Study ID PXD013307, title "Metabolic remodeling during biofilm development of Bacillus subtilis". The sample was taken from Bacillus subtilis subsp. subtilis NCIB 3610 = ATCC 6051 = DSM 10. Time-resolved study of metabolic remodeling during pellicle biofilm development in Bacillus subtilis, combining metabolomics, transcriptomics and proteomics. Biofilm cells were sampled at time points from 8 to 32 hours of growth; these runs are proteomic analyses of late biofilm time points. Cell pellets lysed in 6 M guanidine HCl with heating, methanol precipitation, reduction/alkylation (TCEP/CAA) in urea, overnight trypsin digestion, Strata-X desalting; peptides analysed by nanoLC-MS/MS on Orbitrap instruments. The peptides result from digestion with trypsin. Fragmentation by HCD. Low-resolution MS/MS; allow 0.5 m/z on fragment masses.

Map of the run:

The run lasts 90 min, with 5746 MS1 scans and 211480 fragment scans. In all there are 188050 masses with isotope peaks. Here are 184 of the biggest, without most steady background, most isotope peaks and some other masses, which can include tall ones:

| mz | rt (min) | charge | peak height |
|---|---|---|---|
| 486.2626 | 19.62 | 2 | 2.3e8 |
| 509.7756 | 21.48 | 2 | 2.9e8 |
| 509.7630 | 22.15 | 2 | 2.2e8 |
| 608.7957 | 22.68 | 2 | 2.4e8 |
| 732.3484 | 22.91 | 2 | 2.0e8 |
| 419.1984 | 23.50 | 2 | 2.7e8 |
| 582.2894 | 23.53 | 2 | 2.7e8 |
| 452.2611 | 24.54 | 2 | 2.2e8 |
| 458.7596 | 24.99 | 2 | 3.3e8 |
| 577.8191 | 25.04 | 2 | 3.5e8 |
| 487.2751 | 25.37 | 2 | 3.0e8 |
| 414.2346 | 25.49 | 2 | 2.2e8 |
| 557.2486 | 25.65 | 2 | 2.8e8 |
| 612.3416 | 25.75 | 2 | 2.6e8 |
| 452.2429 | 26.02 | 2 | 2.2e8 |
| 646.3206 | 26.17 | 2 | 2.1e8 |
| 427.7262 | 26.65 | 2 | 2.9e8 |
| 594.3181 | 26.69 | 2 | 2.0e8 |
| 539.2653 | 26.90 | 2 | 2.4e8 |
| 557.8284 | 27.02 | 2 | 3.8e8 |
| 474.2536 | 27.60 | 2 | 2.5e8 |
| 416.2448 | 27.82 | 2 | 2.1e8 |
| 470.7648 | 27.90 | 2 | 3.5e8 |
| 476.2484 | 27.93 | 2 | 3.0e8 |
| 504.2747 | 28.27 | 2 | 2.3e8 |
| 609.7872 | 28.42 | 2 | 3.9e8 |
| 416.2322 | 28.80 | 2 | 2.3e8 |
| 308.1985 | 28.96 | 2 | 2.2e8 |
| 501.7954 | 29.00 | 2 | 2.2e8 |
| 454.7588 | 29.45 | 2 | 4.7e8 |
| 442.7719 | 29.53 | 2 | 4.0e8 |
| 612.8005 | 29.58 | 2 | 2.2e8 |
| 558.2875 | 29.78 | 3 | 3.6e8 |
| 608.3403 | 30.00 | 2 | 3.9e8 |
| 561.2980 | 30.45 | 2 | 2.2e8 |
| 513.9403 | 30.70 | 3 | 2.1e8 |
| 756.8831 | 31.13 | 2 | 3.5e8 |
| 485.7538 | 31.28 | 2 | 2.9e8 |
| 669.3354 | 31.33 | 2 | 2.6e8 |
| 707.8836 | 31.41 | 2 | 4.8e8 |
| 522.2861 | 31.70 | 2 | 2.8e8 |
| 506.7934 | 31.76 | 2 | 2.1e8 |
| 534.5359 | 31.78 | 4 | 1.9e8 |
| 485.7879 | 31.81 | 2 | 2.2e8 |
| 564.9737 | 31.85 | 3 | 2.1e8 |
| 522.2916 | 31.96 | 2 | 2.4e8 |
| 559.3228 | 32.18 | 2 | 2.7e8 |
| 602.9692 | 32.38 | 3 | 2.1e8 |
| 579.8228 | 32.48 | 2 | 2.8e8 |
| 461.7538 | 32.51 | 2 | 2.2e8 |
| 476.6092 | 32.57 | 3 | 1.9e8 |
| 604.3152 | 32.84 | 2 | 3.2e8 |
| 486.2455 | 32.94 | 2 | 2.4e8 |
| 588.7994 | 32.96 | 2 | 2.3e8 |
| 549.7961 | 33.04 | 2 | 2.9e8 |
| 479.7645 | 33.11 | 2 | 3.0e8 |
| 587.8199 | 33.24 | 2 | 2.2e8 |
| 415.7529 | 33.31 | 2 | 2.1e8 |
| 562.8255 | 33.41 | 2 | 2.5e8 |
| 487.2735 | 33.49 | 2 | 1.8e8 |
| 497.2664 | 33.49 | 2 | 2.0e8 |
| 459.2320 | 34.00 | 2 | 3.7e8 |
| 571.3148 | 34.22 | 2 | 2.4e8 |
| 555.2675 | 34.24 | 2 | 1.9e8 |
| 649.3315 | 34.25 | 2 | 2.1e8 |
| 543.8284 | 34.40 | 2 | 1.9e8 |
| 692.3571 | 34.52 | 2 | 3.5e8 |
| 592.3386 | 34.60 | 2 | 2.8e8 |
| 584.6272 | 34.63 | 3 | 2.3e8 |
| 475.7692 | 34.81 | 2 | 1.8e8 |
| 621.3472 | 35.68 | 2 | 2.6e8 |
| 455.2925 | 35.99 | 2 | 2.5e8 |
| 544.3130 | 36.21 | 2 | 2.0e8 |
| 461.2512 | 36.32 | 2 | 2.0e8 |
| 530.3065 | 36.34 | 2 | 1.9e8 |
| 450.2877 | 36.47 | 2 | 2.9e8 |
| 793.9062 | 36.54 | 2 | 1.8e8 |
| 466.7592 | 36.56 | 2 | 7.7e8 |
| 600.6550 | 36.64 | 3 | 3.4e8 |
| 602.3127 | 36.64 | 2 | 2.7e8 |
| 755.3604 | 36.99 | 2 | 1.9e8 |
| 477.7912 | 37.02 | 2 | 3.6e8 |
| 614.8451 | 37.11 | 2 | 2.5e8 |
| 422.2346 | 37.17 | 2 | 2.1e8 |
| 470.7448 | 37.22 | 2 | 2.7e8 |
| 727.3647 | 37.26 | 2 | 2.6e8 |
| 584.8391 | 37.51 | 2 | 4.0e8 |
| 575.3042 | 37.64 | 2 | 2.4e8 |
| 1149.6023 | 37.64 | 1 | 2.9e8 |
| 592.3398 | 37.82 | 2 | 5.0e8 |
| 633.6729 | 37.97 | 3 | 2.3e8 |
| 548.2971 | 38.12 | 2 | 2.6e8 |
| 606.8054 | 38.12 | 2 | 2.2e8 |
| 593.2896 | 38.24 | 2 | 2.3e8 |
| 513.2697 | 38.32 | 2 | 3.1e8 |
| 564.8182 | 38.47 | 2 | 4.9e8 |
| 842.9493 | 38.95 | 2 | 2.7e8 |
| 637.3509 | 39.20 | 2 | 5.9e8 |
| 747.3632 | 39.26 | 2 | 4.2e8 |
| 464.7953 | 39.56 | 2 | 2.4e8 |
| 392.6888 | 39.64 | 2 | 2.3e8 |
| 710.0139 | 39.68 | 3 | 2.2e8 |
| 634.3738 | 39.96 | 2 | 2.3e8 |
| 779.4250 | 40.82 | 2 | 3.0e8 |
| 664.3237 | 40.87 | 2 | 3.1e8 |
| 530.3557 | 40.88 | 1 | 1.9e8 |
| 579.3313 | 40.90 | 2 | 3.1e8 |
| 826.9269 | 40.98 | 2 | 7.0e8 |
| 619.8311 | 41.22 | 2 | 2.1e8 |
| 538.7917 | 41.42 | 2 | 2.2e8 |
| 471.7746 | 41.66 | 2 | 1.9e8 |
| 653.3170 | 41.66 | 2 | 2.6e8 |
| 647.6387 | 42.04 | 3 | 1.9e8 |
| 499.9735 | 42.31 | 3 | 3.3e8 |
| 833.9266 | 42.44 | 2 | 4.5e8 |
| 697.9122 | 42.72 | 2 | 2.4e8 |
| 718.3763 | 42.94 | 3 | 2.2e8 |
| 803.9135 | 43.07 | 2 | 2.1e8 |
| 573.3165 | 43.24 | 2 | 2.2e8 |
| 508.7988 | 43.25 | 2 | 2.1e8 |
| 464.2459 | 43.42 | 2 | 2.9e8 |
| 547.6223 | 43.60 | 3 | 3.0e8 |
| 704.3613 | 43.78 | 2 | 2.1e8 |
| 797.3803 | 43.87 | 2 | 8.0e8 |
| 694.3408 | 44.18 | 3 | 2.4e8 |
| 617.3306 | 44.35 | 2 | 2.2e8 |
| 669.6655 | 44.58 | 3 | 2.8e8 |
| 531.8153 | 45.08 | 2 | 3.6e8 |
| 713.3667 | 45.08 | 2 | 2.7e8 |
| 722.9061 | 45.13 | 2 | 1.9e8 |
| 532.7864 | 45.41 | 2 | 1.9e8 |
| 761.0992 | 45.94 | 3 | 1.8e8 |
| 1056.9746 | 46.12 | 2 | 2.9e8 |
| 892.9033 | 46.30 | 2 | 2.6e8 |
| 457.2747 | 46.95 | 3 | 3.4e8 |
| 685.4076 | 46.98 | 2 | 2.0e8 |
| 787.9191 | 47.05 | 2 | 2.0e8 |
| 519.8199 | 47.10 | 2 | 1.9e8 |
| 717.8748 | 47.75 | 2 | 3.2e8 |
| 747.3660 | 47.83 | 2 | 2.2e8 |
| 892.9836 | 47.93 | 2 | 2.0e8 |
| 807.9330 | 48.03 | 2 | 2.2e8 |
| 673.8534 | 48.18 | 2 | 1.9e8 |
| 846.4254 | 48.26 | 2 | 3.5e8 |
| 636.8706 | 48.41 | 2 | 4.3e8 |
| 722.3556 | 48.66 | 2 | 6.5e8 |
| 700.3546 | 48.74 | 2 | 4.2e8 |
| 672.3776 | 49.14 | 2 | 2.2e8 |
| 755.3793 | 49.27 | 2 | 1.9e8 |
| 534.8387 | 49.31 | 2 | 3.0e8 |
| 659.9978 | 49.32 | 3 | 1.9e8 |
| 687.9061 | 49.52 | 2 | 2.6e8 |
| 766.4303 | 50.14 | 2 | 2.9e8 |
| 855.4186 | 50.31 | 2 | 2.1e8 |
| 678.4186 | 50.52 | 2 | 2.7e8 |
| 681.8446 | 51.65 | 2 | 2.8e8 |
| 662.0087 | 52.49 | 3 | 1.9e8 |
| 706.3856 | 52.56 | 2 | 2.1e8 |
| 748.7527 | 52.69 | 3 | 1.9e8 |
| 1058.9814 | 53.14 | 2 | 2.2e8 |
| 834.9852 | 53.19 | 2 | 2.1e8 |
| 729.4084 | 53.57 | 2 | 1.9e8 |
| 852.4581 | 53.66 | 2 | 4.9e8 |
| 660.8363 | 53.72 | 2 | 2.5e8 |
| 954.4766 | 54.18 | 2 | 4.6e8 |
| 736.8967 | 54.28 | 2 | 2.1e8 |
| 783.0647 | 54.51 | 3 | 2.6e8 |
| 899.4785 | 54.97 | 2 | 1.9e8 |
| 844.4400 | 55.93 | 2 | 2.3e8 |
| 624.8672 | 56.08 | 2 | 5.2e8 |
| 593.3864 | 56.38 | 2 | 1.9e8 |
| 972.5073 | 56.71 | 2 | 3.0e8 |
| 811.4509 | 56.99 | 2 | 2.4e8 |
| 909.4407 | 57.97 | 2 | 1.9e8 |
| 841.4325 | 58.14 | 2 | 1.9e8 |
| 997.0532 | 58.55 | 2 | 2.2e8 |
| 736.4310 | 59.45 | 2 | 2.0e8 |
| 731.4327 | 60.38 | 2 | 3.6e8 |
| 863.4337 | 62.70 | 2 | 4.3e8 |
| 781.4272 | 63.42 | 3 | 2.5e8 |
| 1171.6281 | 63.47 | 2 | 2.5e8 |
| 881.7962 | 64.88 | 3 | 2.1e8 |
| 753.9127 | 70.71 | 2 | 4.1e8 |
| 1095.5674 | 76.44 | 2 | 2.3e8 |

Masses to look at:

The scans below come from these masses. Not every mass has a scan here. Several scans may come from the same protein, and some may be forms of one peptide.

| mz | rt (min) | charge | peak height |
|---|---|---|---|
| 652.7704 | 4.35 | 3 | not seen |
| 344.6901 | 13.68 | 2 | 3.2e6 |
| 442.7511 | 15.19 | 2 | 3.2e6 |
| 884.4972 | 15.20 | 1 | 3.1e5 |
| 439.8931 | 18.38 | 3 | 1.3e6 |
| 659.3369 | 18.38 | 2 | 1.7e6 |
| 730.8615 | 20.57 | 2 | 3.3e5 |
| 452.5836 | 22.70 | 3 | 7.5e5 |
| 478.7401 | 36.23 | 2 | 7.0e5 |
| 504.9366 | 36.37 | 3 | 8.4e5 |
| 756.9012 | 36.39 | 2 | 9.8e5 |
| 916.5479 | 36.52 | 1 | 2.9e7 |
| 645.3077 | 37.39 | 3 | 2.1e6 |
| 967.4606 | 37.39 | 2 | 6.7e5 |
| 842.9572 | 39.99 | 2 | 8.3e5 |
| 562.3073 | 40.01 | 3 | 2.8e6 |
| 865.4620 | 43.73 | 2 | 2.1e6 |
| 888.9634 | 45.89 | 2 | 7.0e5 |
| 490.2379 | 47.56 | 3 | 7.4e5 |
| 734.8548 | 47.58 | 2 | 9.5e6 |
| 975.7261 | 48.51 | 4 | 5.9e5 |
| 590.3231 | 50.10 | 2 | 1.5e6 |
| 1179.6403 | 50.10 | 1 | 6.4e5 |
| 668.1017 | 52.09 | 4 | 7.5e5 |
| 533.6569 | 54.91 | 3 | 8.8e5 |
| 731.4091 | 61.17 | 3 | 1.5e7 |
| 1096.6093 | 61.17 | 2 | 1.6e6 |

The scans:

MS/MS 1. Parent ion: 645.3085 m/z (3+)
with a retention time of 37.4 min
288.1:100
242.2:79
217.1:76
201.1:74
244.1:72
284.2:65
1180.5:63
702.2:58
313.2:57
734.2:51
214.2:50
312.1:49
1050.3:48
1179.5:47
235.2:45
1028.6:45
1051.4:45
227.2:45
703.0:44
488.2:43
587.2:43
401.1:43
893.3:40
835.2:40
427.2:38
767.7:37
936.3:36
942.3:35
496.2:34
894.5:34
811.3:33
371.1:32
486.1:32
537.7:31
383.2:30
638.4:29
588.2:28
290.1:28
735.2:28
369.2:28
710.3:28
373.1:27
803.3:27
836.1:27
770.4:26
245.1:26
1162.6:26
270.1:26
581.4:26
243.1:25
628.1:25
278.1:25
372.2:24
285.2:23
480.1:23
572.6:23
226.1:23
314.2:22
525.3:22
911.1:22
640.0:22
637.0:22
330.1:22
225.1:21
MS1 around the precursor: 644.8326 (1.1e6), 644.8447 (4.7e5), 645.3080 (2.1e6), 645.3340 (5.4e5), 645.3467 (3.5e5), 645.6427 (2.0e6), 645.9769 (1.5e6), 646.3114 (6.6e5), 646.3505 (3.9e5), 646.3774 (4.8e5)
Peptide candidates:
  LSEALQLENTTFC(cam)HDR, 99%
Source protein: Ribosomal RNA small subunit methyltransferase G (rsmG, P25813)
Interpreted peaks: 290.1: y2 | 427.2: y3 | 214.2: y3 2+ | 587.2: y4 | 734.2: y5 | 835.2: y6 | 936.3: y7 | 1050.3: y8 | 1179.5: y9 | 767.7: y12 2+ | 803.3: y13 2+ | 911.1: y15 2+ | 201.1: b2 | 330.1: b3 | 401.1: b4 | 581.4: y9-H2O 2+ | 312.1: b3-H2O | 383.2: b4-H2O | 496.2: b5-H2O | 373.1: a4 | 735.2: y5 iso1 | 836.1: y6 iso1

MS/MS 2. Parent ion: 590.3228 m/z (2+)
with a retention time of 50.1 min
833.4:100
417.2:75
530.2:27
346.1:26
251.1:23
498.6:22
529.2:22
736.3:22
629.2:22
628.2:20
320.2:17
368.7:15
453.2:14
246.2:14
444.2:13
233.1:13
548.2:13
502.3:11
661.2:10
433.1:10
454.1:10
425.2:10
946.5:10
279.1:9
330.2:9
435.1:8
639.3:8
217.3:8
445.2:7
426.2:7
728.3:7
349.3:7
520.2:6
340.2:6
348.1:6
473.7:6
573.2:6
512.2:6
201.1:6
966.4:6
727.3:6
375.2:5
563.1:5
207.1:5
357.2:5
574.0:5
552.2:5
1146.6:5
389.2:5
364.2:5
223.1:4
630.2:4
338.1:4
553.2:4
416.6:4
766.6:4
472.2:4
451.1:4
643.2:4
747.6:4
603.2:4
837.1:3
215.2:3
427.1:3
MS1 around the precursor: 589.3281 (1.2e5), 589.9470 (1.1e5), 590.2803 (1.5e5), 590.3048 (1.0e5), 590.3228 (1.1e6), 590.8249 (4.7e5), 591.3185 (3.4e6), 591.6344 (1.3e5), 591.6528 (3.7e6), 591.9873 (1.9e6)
Peptide candidates:
  (pyro)-QIDLVVGPEAR, 90%
Source protein: Adenine phosphoribosyltransferase (apt, O34443)
Interpreted peaks: 246.2: y2 | 375.2: y3 | 472.2: y4 | 529.2: y5 | 628.2: y6 | 727.3: y7 | 364.2: y7 2+ | 340.2: b3 | 453.2: b4 | 552.2: b5 | 357.2: y3-H2O | 512.2: y5-NH3 | 207.1: b2-H2O | 435.1: b4-H2O | 425.2: a4

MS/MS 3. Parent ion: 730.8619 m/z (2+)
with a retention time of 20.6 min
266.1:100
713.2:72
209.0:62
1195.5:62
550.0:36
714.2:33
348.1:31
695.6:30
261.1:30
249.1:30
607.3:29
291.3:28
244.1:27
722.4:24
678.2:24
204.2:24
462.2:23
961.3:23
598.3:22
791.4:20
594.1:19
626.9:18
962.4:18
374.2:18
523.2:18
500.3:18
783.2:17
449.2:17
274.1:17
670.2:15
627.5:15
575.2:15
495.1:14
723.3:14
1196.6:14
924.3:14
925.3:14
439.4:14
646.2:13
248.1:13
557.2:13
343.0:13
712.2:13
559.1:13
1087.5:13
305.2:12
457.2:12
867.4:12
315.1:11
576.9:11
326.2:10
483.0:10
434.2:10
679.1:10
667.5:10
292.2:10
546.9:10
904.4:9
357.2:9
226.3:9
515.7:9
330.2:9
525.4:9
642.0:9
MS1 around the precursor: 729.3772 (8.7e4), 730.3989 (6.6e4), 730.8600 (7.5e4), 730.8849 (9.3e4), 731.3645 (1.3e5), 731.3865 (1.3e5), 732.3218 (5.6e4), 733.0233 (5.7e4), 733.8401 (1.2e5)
Peptide candidates:
  HQSAVSQEGYLNK, 99%
Source protein: Aspartate carbamoyltransferase catalytic subunit (pyrB, P05654)
Interpreted peaks: 261.1: y2 | 374.2: y3 | 1195.5: y11 | 598.3: y11 2+ | 266.1: b2 | 523.2: b5 | 867.4: b8 | 924.3: b9 | 1087.5: b10 | 244.1: y2-NH3 | 357.2: y3-NH3 | 248.1: b2-H2O | 249.1: b2-NH3 | 1196.6: y11 iso1

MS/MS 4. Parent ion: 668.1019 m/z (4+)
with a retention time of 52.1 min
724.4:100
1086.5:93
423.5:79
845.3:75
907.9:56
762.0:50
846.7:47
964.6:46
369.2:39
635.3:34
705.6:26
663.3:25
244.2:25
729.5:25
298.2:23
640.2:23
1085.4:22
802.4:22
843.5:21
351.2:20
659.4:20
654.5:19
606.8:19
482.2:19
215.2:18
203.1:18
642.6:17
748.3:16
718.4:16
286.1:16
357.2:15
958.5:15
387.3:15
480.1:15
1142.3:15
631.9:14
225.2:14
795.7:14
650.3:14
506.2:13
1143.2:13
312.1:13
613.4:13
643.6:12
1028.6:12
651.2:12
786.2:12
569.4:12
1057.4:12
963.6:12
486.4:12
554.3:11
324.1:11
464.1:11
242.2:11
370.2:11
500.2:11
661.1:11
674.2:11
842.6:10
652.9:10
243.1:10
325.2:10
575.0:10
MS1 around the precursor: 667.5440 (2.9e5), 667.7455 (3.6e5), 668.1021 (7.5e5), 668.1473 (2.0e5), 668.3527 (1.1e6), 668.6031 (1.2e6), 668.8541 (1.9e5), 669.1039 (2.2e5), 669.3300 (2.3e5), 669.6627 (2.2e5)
Peptide candidates:
  AITTLGGELENIHSFKLPIEESDR, 99%
Source protein: Ribosomal RNA small subunit methyltransferase G (rsmG, P25813)
Interpreted peaks: 506.2: y4 | 635.3: y5 | 748.3: y6 | 845.3: y7 | 423.5: y7 2+ | 958.5: y8 | 1086.5: y9 | 729.5: y12 2+ | 786.2: y13 2+ | 907.9: y15 2+ | 1028.6: y17 2+ | 1057.4: y18 2+ | 1085.4: y19 2+ | 724.4: y19 3+ | 1142.3: y20 2+ | 762.0: y20 3+ | 286.1: b3 | 387.3: b4 | 500.2: b5 | 606.8: b12 2+ | 369.2: b4-H2O | 482.2: b5-H2O | 370.2: b4-H2O iso1

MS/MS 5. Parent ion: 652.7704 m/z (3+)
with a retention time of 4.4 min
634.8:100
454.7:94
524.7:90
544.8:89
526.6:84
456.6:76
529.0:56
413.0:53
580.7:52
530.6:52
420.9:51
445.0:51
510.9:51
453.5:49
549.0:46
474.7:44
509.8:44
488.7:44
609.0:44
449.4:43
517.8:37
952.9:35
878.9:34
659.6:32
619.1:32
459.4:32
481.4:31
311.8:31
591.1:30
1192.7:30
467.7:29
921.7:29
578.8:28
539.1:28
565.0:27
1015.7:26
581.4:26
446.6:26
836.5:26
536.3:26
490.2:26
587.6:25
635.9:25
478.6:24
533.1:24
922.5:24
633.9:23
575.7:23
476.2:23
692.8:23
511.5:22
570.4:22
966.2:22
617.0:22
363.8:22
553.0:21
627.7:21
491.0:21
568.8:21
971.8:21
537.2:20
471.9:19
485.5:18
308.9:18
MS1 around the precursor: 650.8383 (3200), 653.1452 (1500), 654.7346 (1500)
Peptide candidates: none found

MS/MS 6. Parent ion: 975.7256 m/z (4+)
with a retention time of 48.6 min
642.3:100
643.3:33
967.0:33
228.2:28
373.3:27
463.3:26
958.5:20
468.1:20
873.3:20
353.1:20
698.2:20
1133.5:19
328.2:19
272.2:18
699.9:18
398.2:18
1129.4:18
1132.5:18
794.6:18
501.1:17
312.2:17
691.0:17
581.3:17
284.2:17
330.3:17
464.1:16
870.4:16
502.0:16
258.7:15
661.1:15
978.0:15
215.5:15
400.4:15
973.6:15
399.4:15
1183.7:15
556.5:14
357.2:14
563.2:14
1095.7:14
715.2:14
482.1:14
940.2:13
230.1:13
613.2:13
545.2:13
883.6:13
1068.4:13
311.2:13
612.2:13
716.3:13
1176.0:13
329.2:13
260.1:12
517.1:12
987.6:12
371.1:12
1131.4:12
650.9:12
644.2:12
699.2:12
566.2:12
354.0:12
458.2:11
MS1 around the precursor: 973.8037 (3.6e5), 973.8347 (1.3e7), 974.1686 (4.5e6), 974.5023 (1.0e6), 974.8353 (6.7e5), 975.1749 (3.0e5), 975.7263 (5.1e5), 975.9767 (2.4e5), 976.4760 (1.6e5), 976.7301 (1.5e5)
Peptide candidates: no reliable match

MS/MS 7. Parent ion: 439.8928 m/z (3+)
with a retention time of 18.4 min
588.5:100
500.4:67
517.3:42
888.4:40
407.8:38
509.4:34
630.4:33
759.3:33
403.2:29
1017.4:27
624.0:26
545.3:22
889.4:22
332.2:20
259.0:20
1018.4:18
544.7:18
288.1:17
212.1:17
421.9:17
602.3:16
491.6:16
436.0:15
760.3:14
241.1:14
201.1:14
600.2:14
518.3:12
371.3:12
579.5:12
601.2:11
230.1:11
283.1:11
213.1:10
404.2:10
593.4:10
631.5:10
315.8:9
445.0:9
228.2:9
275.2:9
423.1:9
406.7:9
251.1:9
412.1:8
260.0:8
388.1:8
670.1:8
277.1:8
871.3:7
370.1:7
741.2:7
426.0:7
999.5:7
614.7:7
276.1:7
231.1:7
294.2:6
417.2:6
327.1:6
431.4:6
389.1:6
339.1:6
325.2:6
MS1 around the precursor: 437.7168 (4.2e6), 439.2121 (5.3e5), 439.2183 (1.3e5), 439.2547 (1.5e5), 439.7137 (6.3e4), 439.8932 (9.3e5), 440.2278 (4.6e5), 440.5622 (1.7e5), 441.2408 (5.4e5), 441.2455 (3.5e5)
Peptide candidates:
  AASAEEELNAGKK, 99%
Source protein: Ribosomal RNA small subunit methyltransferase G (rsmG, P25813)
Interpreted peaks: 275.2: y2 | 332.2: y3 | 403.2: y4 | 517.3: y5 | 630.4: y6 | 315.8: y6 2+ | 759.3: y7 | 888.4: y8 | 445.0: y8 2+ | 1017.4: y9 | 509.4: y9 2+ | 544.7: y10 2+ | 588.5: y11 2+ | 624.0: y12 2+ | 230.1: b3 | 371.3: y7-H2O 2+ | 871.3: y8-NH3 | 999.5: y9-H2O | 614.7: y12-H2O 2+ | 212.1: b3-H2O | 283.1: b4-H2O | 412.1: b5-H2O | 670.1: b7-H2O | 404.2: y4 iso1 | 518.3: y5 iso1 | 631.5: y6 iso1 | 760.3: y7 iso1 | 889.4: y8 iso1 | 1018.4: y9 iso1

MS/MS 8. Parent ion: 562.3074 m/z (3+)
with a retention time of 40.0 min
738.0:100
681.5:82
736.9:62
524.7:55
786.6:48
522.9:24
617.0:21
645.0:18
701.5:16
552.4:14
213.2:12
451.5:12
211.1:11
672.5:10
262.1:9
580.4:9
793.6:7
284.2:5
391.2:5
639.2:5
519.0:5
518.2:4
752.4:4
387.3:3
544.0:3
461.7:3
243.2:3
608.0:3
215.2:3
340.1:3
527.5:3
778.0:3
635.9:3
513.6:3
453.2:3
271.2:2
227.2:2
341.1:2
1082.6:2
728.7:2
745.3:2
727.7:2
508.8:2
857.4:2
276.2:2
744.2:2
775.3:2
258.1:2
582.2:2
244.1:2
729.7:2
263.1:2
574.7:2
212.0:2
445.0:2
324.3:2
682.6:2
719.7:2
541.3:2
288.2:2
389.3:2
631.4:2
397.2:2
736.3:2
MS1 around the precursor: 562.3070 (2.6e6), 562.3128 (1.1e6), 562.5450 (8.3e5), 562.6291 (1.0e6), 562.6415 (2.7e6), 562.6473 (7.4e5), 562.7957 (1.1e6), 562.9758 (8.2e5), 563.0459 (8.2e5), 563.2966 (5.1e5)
Peptide candidates:
  LPIEESDRNIMVIR, 99%
Source protein: Ribosomal RNA small subunit methyltransferase G (rsmG, P25813)
Interpreted peaks: 387.3: y3 | 518.2: y4 | 745.3: y6 | 451.5: y7 2+ | 508.8: y8 2+ | 552.4: y9 2+ | 617.0: y10 2+ | 681.5: y11 2+ | 738.0: y12 2+ | 786.6: y13 2+ | 524.7: y13 3+ | 211.1: b2 | 453.2: b4 | 271.2: y2-NH3 | 672.5: y11-H2O 2+

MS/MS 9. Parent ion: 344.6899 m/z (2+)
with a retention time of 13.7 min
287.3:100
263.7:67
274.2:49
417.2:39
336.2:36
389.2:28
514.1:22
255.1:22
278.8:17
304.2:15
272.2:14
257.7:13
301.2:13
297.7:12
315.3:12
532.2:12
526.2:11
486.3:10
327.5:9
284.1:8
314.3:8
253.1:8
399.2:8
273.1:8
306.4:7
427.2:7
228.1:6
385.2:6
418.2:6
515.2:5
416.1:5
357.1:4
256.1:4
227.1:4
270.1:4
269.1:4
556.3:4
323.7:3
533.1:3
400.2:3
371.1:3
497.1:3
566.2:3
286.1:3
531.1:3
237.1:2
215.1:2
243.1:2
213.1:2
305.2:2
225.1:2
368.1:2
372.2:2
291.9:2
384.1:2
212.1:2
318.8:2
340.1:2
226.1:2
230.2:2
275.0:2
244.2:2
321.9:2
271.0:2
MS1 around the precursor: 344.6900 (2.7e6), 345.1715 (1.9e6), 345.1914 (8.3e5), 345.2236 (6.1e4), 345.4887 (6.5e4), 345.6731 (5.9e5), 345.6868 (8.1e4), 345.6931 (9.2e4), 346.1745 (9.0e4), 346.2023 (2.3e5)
Peptide candidates: not identified

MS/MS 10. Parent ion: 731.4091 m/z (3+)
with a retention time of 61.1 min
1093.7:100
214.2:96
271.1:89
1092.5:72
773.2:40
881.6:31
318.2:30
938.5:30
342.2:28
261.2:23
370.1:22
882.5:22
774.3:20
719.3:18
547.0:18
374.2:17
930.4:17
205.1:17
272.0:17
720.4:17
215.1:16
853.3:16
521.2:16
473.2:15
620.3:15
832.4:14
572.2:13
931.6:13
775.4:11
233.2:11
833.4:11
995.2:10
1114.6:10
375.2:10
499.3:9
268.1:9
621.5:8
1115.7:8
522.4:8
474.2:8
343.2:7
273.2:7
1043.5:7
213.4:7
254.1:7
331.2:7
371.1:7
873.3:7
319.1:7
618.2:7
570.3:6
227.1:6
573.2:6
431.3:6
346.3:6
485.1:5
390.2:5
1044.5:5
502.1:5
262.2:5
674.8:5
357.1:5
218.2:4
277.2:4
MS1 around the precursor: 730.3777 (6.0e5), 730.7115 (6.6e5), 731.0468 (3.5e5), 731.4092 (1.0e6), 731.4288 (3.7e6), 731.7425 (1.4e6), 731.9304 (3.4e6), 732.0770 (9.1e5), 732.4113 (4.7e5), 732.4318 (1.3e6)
Peptide candidates:
  GFIIGC(cam)PVAYALGVGFAPVRK, 99%
Source protein: Adenine phosphoribosyltransferase (apt, O34443)
Interpreted peaks: 499.3: y4 | 570.3: y5 | 930.4: y9 | 1043.5: y10 | 1114.6: y11 | 674.8: y13 2+ | 773.2: y15 2+ | 853.3: y16 2+ | 881.6: y17 2+ | 205.1: b2 | 318.2: b3 | 431.3: b4 | 931.6: y9 iso1 | 1044.5: y10 iso1 | 1115.7: y11 iso1

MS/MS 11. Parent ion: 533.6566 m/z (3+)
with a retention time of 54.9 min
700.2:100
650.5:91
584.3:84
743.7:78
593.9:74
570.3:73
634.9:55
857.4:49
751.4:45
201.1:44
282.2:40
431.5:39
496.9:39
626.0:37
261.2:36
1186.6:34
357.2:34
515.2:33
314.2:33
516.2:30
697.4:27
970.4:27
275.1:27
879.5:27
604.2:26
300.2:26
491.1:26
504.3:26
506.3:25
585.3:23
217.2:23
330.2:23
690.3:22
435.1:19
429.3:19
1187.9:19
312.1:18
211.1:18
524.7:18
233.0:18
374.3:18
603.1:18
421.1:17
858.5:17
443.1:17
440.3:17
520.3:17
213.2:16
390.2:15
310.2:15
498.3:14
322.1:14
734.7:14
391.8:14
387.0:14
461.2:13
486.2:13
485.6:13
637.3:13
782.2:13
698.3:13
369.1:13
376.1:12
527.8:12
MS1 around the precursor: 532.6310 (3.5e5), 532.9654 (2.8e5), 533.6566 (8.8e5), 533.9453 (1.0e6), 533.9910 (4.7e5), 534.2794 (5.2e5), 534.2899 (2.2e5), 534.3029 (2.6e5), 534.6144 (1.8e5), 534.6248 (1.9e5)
Peptide candidates:
  LSVLSELC(cam)LPLVKK, 99%
Source protein: Ribosomal RNA small subunit methyltransferase G (rsmG, P25813)
Interpreted peaks: 275.1: y2 | 374.3: y3 | 584.3: y5 | 697.4: y6 | 857.4: y7 | 429.3: y7 2+ | 970.4: y8 | 486.2: y8 2+ | 1186.6: y10 | 593.9: y10 2+ | 650.5: y11 2+ | 700.2: y12 2+ | 743.7: y13 2+ | 201.1: b2 | 300.2: b3 | 357.2: y3-NH3 | 604.2: b11-H2O 2+ | 527.8: precursor-H2O 3+ | 585.3: y5 iso1 | 698.3: y6 iso1 | 858.5: y7 iso1

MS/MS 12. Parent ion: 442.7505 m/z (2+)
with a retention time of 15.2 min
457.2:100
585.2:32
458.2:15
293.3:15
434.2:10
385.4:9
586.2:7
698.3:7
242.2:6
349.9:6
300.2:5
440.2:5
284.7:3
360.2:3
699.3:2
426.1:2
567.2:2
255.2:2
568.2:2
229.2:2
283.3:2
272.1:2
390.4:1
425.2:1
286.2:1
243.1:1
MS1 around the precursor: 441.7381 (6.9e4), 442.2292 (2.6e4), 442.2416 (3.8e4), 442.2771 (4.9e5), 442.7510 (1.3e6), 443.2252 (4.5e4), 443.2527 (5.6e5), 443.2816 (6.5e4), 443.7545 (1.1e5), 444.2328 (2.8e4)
Peptide candidates:
  DAIKPGQR, 99%
Source protein: Adenine phosphoribosyltransferase (apt, O34443)
Interpreted peaks: 360.2: y3 | 457.2: y4 | 585.2: y5 | 293.3: y5 2+ | 698.3: y6 | 349.9: y6 2+ | 385.4: y7 2+ | 300.2: b3 | 440.2: y4-NH3 | 458.2: y4 iso1 | 586.2: y5 iso1 | 699.3: y6 iso1

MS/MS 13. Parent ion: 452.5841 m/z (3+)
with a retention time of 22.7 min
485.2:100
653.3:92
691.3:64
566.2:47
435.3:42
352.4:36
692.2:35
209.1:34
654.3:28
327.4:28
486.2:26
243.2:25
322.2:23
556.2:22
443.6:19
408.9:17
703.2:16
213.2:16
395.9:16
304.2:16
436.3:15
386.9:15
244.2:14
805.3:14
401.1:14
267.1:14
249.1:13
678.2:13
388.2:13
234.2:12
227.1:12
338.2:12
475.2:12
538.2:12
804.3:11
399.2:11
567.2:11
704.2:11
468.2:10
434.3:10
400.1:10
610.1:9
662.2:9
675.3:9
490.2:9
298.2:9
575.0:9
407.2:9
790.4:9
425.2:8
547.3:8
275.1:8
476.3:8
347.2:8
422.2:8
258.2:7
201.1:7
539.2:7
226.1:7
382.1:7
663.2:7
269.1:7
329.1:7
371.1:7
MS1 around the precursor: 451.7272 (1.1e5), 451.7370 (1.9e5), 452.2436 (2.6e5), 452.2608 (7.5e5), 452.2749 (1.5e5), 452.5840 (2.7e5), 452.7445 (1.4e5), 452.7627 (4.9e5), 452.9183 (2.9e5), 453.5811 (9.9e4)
Peptide candidates:
  HAIIMHPAPVNR, 99%
Source protein: Aspartate carbamoyltransferase catalytic subunit (pyrB, P05654)
Interpreted peaks: 388.2: y3 | 485.2: y4 | 243.2: y4 2+ | 556.2: y5 | 653.3: y6 | 327.4: y6 2+ | 790.4: y7 | 395.9: y7 2+ | 209.1: b2 | 322.2: b3 | 435.3: b4 | 566.2: b5 | 703.2: b6 | 352.4: b6 2+ | 371.1: y3-NH3 | 407.2: a4 or y11 3+ | 486.2: y4 iso1 | 567.2: b5 iso1 | 654.3: y6 iso1

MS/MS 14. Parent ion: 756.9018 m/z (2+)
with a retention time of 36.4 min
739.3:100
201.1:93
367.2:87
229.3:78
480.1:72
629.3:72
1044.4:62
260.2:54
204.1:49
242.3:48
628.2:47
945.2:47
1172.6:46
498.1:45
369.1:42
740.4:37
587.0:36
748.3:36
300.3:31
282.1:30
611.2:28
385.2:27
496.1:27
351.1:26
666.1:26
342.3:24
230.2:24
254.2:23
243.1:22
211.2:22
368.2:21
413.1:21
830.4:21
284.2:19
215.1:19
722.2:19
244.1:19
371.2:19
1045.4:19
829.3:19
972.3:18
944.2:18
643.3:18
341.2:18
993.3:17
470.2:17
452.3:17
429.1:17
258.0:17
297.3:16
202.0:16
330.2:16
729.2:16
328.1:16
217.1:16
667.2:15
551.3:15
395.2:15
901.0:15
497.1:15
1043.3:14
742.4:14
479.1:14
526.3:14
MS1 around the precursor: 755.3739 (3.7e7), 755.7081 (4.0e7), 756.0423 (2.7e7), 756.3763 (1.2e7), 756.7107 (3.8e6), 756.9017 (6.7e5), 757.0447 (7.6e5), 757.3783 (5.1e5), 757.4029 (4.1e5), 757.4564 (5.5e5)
Peptide candidates:
  EVIKVDYGLEYGK, 99%
Source protein: Adenine phosphoribosyltransferase (apt, O34443)
Interpreted peaks: 204.1: y2 | 367.2: y3 | 496.1: y4 | 666.1: y6 | 829.3: y7 | 944.2: y8 | 1043.3: y9 | 229.3: b2 | 342.3: b3 | 470.2: b4 | 211.2: b2-H2O | 452.3: b4-H2O | 551.3: b5-H2O | 830.4: b7-NH3 | 201.1: a2 | 748.3: precursor-H2O 2+ | 368.2: y3 iso1

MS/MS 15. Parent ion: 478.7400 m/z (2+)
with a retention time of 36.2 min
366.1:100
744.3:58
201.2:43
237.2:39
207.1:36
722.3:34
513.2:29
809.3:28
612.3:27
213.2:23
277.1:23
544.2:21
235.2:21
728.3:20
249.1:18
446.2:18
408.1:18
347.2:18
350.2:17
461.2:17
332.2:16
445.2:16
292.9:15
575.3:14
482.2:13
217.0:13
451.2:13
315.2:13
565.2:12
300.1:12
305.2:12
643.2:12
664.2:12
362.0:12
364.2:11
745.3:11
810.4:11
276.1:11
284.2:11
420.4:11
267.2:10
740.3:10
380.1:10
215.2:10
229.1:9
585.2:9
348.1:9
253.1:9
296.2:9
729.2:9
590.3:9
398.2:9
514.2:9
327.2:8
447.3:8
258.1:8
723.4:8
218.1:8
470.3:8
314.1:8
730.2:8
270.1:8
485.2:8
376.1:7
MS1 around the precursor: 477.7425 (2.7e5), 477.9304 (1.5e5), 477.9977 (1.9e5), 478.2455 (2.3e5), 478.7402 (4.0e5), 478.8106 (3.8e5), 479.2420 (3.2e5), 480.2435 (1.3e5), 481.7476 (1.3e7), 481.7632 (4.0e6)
Peptide candidates:
  FSFEVAEK, 99%
Source protein: Aspartate carbamoyltransferase catalytic subunit (pyrB, P05654)
Interpreted peaks: 276.1: y2 | 347.2: y3 | 446.2: y4 | 575.3: y5 | 722.3: y6 | 809.3: y7 | 235.2: b2 | 258.1: y2-H2O | 217.0: b2-H2O | 364.2: b3-H2O | 207.1: a2 | 723.4: y6 iso1

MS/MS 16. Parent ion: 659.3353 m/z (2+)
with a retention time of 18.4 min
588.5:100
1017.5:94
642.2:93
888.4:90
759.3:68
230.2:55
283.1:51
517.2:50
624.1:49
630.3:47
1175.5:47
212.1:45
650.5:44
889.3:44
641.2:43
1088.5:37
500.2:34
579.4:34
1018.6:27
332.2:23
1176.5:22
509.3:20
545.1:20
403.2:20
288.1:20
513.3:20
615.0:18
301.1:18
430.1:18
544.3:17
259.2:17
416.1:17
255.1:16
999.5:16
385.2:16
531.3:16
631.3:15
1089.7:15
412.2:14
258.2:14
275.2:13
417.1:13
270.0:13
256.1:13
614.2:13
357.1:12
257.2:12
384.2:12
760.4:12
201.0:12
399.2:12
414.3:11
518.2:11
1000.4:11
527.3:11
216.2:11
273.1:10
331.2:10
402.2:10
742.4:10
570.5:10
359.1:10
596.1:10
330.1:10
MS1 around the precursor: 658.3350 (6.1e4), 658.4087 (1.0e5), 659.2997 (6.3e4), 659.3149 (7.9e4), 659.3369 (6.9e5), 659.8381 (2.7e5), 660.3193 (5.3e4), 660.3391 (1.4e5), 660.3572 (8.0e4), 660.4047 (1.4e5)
Same neutral mass as scan 7, at another charge and at about the same time. The peaks in common include scan 7's y5, y6, y7, y8, y9, y9 2+, y11 2+ and y12 2+.
Peptide candidates:
  AASAEEELNAGKK, 99%
Source protein: Ribosomal RNA small subunit methyltransferase G (rsmG, P25813)
Interpreted peaks: 275.2: y2 | 332.2: y3 | 403.2: y4 | 517.2: y5 | 630.3: y6 | 759.3: y7 | 888.4: y8 | 1017.5: y9 | 509.3: y9 2+ | 1088.5: y10 | 1175.5: y11 | 588.5: y11 2+ | 624.1: y12 2+ | 230.2: b3 | 301.1: b4 | 430.1: b5 | 385.2: y4-H2O | 999.5: y9-H2O | 283.1: b4-H2O | 273.1: a4 | 402.2: a5 | 500.2: y5-NH3 or y9-H2O 2+ | 650.5: precursor-H2O 2+ | 518.2: y5 iso1 | 631.3: y6 iso1 | 760.4: y7 iso1 | 889.3: y8 iso1 | 1018.6: y9 iso1 | 1089.7: y10 iso1 | 1176.5: y11 iso1

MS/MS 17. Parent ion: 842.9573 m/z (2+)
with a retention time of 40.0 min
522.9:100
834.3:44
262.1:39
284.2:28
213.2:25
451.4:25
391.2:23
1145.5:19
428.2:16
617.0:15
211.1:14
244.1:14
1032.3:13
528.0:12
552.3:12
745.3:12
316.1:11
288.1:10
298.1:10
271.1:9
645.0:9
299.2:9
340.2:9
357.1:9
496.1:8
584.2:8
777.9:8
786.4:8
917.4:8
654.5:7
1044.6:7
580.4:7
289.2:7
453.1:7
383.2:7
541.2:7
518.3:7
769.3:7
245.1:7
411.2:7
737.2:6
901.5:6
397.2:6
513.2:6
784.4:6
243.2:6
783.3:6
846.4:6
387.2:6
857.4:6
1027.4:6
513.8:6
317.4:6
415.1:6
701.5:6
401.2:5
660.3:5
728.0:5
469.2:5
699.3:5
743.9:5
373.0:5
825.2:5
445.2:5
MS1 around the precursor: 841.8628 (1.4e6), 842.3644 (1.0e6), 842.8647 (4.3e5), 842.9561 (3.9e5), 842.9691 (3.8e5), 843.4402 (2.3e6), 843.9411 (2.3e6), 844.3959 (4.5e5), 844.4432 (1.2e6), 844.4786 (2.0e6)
The same neutral mass as scan 8, in a different charge state and at about the same time. The peaks in common include scan 8's b4, y3, y4, y6, y7 2+, y9 2+, y10 2+ and y13 2+.
Peptide candidates:
  LPIEESDRNIMVIR, 99%
Source protein: Ribosomal RNA small subunit methyltransferase G (rsmG, P25813)
Interpreted peaks: 288.1: y2 | 387.2: y3 | 518.3: y4 | 745.3: y6 | 901.5: y7 | 451.4: y7 2+ | 552.3: y9 2+ | 617.0: y10 2+ | 786.4: y13 2+ | 211.1: b2 | 453.1: b4 | 784.4: b7 | 528.0: b9 2+ | 271.1: y2-NH3 | 834.3: precursor-H2O 2+

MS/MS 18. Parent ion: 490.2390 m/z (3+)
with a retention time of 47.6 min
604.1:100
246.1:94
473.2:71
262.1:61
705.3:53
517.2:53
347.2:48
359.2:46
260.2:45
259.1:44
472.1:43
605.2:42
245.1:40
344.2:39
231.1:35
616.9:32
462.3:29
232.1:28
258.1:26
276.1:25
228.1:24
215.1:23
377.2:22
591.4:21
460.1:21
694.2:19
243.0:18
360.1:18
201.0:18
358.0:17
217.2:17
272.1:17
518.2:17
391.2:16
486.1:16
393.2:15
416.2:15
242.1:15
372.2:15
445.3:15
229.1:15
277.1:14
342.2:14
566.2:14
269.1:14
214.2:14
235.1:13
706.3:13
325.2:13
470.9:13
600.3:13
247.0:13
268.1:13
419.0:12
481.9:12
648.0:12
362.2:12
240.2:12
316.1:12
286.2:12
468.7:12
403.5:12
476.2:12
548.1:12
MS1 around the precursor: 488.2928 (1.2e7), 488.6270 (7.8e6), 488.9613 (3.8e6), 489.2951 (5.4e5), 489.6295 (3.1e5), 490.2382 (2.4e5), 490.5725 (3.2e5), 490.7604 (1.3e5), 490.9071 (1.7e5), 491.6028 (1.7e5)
Peptide candidates:
  MNIEEFTSGLAEK, 99%
Source protein: Ribosomal RNA small subunit methyltransferase G (rsmG, P25813)
Interpreted peaks: 276.1: y2 | 347.2: y3 | 460.1: y4 | 517.2: y5 | 604.1: y6 | 705.3: y7 | 246.1: b2 | 359.2: b3 | 259.1: y5 2+ or y2-NH3 | 518.2: y5 iso1 | 605.2: y6 iso1 | 706.3: y7 iso1

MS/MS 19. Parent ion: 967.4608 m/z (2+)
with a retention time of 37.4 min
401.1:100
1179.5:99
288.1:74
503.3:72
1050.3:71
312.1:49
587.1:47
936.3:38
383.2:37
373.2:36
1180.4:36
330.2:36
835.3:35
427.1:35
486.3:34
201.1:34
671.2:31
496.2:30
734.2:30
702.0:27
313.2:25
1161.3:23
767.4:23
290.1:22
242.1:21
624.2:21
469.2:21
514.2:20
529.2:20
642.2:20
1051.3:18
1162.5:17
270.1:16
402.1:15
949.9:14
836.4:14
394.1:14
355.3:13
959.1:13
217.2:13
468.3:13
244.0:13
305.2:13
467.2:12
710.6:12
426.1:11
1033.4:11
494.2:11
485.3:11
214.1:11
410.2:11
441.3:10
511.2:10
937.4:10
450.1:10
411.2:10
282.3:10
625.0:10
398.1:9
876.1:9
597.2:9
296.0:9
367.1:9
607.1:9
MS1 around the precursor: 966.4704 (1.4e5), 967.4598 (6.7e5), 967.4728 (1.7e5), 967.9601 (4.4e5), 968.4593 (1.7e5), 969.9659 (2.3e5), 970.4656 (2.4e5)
The same neutral mass as scan 1, at another charge and at about the same time. The peaks in common include that scan's y3, y4, y5, y6, y7, y8, y9 and y12 2+.
Peptide candidates:
  LSEALQLENTTFC(cam)HDR, 99%
Source protein: Ribosomal RNA small subunit methyltransferase G (rsmG, P25813)
Interpreted peaks: 290.1: y2 | 427.1: y3 | 587.1: y4 | 734.2: y5 | 835.3: y6 | 936.3: y7 | 1050.3: y8 | 1179.5: y9 | 767.4: y12 2+ | 201.1: b2 | 330.2: b3 | 401.1: b4 | 514.2: b5 | 642.2: b6 | 410.2: y3-NH3 | 1033.4: y8-NH3 | 1161.3: y9-H2O | 312.1: b3-H2O | 383.2: b4-H2O | 496.2: b5-H2O | 624.2: b6-H2O | 373.2: a4 | 486.3: a5 | 402.1: b4 iso1 | 625.0: b6-H2O iso1 | 836.4: y6 iso1 | 937.4: y7 iso1 | 1051.3: y8 iso1 | 1162.5: y9-H2O iso1 | 1180.4: y9 iso1

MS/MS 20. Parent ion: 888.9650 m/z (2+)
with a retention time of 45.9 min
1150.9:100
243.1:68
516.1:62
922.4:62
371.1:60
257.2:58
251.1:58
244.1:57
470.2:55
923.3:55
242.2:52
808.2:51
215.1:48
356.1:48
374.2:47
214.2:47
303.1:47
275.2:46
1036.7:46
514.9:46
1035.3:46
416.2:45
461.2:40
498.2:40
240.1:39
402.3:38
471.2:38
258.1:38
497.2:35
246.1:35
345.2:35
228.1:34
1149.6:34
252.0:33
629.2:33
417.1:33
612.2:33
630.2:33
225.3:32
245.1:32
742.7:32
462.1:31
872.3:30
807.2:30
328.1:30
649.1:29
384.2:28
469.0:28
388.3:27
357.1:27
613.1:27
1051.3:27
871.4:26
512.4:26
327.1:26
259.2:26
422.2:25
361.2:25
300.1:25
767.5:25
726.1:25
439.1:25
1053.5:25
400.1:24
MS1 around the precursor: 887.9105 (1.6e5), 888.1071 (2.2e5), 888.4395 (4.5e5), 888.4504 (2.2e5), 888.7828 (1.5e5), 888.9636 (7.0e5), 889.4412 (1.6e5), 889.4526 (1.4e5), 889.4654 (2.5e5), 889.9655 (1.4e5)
Peptide candidates:
  LGMNVLNLDGTSTSVQK, 99%
Source protein: Aspartate carbamoyltransferase catalytic subunit (pyrB, P05654)
Interpreted peaks: 275.2: y2 | 374.2: y3 | 461.2: y4 | 922.4: y9 | 1149.6: y11 | 416.2: b4 | 257.2: y2-H2O | 497.2: b5-H2O | 498.2: b5-NH3 | 388.3: a4

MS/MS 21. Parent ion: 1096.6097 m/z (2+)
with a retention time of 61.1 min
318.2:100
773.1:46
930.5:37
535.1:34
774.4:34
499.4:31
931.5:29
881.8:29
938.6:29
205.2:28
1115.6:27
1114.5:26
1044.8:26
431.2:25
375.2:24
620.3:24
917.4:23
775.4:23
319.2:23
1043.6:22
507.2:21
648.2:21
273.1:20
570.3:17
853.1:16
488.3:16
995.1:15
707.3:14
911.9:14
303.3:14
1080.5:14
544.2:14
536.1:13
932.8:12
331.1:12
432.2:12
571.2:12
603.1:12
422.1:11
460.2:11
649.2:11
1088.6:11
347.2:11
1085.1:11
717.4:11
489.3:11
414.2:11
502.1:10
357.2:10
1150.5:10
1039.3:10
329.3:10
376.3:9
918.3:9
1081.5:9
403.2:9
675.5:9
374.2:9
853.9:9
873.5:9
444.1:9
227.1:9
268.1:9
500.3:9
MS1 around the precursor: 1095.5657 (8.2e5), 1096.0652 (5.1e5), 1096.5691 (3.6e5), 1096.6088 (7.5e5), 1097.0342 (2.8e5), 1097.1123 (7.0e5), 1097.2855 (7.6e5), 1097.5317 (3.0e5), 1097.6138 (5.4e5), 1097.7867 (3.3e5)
The same neutral mass as scan 10, at another charge and at about the same time. Shared peaks include that scan's b4, y4, y5, y9, y10, y11, y15 2+ and y16 2+.
Peptide candidates:
  GFIIGC(cam)PVAYALGVGFAPVRK, 99%
Source protein: Adenine phosphoribosyltransferase (apt, O34443)
Interpreted peaks: 303.3: y2 | 499.4: y4 | 570.3: y5 | 717.4: y6 | 774.4: y7 | 873.5: y8 | 930.5: y9 | 1043.6: y10 | 1114.5: y11 | 773.1: y15 2+ | 853.1: y16 2+ | 205.2: b2 | 318.2: b3 | 431.2: b4 | 488.3: b5 | 648.2: b6 | 403.2: a4 | 460.2: a5 | 620.3: a6 | 500.3: y4 iso1 | 649.2: b6 iso1

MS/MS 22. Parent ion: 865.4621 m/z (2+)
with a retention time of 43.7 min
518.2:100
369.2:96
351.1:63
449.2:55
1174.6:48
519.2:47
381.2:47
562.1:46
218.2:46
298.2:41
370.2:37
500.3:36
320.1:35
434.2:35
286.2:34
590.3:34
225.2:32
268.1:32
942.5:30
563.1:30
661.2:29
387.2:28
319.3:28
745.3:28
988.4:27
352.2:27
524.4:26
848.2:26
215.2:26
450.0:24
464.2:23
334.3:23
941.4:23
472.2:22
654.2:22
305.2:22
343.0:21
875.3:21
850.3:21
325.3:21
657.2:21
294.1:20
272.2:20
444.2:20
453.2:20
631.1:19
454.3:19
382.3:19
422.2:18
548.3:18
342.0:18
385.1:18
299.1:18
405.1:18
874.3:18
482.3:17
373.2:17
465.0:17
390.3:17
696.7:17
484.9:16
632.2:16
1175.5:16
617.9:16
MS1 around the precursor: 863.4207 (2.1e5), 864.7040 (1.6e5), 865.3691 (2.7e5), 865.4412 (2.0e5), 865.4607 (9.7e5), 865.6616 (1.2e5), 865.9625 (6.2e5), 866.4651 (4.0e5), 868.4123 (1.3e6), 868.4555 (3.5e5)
Against scan 4, this peptide measures about 939.47 Da lighter. Shared peaks include scan 4's b3, b4 and b5.
Peptide candidates:
  AITTLGGELENIHSFK, 99%
Source protein: Ribosomal RNA small subunit methyltransferase G (rsmG, P25813)
Interpreted peaks: 294.1: y2 | 381.2: y3 | 518.2: y4 | 745.3: y6 | 874.3: y7 | 286.2: b3 | 387.2: b4 | 500.3: b5 | 268.1: b3-H2O | 369.2: b4-H2O | 482.3: b5-H2O | 472.2: a5

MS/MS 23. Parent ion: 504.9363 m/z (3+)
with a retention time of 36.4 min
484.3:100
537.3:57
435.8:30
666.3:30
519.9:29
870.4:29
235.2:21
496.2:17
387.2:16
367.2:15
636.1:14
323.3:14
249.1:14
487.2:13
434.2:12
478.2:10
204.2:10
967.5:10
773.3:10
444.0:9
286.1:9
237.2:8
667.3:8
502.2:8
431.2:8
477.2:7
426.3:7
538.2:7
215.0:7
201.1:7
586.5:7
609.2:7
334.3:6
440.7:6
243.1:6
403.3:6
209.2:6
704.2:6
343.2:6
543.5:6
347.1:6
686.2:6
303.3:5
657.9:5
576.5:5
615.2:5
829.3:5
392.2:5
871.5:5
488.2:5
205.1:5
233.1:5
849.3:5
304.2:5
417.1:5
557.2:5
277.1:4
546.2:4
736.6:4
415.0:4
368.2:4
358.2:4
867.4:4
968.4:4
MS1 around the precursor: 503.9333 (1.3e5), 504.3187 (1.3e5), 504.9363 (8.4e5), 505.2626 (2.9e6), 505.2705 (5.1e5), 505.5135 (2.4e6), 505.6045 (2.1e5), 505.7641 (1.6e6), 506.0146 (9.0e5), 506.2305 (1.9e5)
The same neutral mass as scan 14, at another charge and at about the same time. Shared peaks include scan 14's y2, y3, y4, y6 and y7.
Peptide candidates:
  EVIKVDYGLEYGK, 99%
Source protein: Adenine phosphoribosyltransferase (apt, O34443)
Interpreted peaks: 204.2: y2 | 367.2: y3 | 496.2: y4 | 609.2: y5 | 666.3: y6 | 829.3: y7 | 586.5: y10 2+ | 478.2: y4-H2O | 444.0: b8-H2O 2+ | 201.1: a2 | 368.2: y3 iso1 | 667.3: y6 iso1

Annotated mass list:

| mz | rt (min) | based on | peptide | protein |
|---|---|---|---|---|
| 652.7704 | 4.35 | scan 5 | unknown | - |
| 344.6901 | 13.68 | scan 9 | unknown | - |
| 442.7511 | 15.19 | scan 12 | DAIKPGQR | apt |
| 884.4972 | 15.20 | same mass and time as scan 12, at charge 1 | DAIKPGQR | apt |
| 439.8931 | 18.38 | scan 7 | AASAEEELNAGKK | rsmG |
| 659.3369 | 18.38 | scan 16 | AASAEEELNAGKK | rsmG |
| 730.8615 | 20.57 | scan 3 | HQSAVSQEGYLNK | pyrB |
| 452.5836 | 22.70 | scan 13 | HAIIMHPAPVNR | pyrB |
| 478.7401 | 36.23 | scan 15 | FSFEVAEK | pyrB |
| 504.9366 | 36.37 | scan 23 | EVIKVDYGLEYGK | apt |
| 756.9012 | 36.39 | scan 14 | EVIKVDYGLEYGK | apt |
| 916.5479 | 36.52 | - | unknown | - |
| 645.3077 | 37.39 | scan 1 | LSEALQLENTTFC(cam)HDR | rsmG |
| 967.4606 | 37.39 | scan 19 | LSEALQLENTTFC(cam)HDR | rsmG |
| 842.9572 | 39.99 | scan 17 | LPIEESDRNIMVIR | rsmG |
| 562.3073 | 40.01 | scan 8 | LPIEESDRNIMVIR | rsmG |
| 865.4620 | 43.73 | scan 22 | AITTLGGELENIHSFK | rsmG |
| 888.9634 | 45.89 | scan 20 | LGMNVLNLDGTSTSVQK | pyrB |
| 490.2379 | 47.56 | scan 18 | MNIEEFTSGLAEK | rsmG |
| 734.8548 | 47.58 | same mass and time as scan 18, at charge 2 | MNIEEFTSGLAEK | rsmG |
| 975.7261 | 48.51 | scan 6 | unknown | - |
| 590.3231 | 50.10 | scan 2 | (pyro)-QIDLVVGPEAR | apt |
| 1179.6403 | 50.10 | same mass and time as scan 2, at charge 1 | (pyro)-QIDLVVGPEAR | apt |
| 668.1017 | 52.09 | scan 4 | AITTLGGELENIHSFKLPIEESDR | rsmG |
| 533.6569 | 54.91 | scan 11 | LSVLSELC(cam)LPLVKK | rsmG |
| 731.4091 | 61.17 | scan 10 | GFIIGC(cam)PVAYALGVGFAPVRK | apt |
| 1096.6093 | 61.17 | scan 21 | GFIIGC(cam)PVAYALGVGFAPVRK | apt |

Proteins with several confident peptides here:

- Scans 1, 4, 7, 8, 11, 16, 17, 18, 19 and 22: 7 peptides of Ribosomal RNA small subunit methyltransferase G (rsmG, P25813). These scans cover residues 1-13, 112-127, 152-165 and 174-216 of its 239 residues.
- Scans 2, 10, 12, 14, 21 and 23: 4 peptides of Adenine phosphoribosyltransferase (apt, O34443). These scans cover residues 48-79, 86-98 and 106-113 of its 170 residues.
- Scans 3, 13, 15 and 20: 4 peptides of Aspartate carbamoyltransferase catalytic subunit (pyrB, P05654). These scans cover residues 52-59, 61-77, 217-229 and 243-254 of its 304 residues.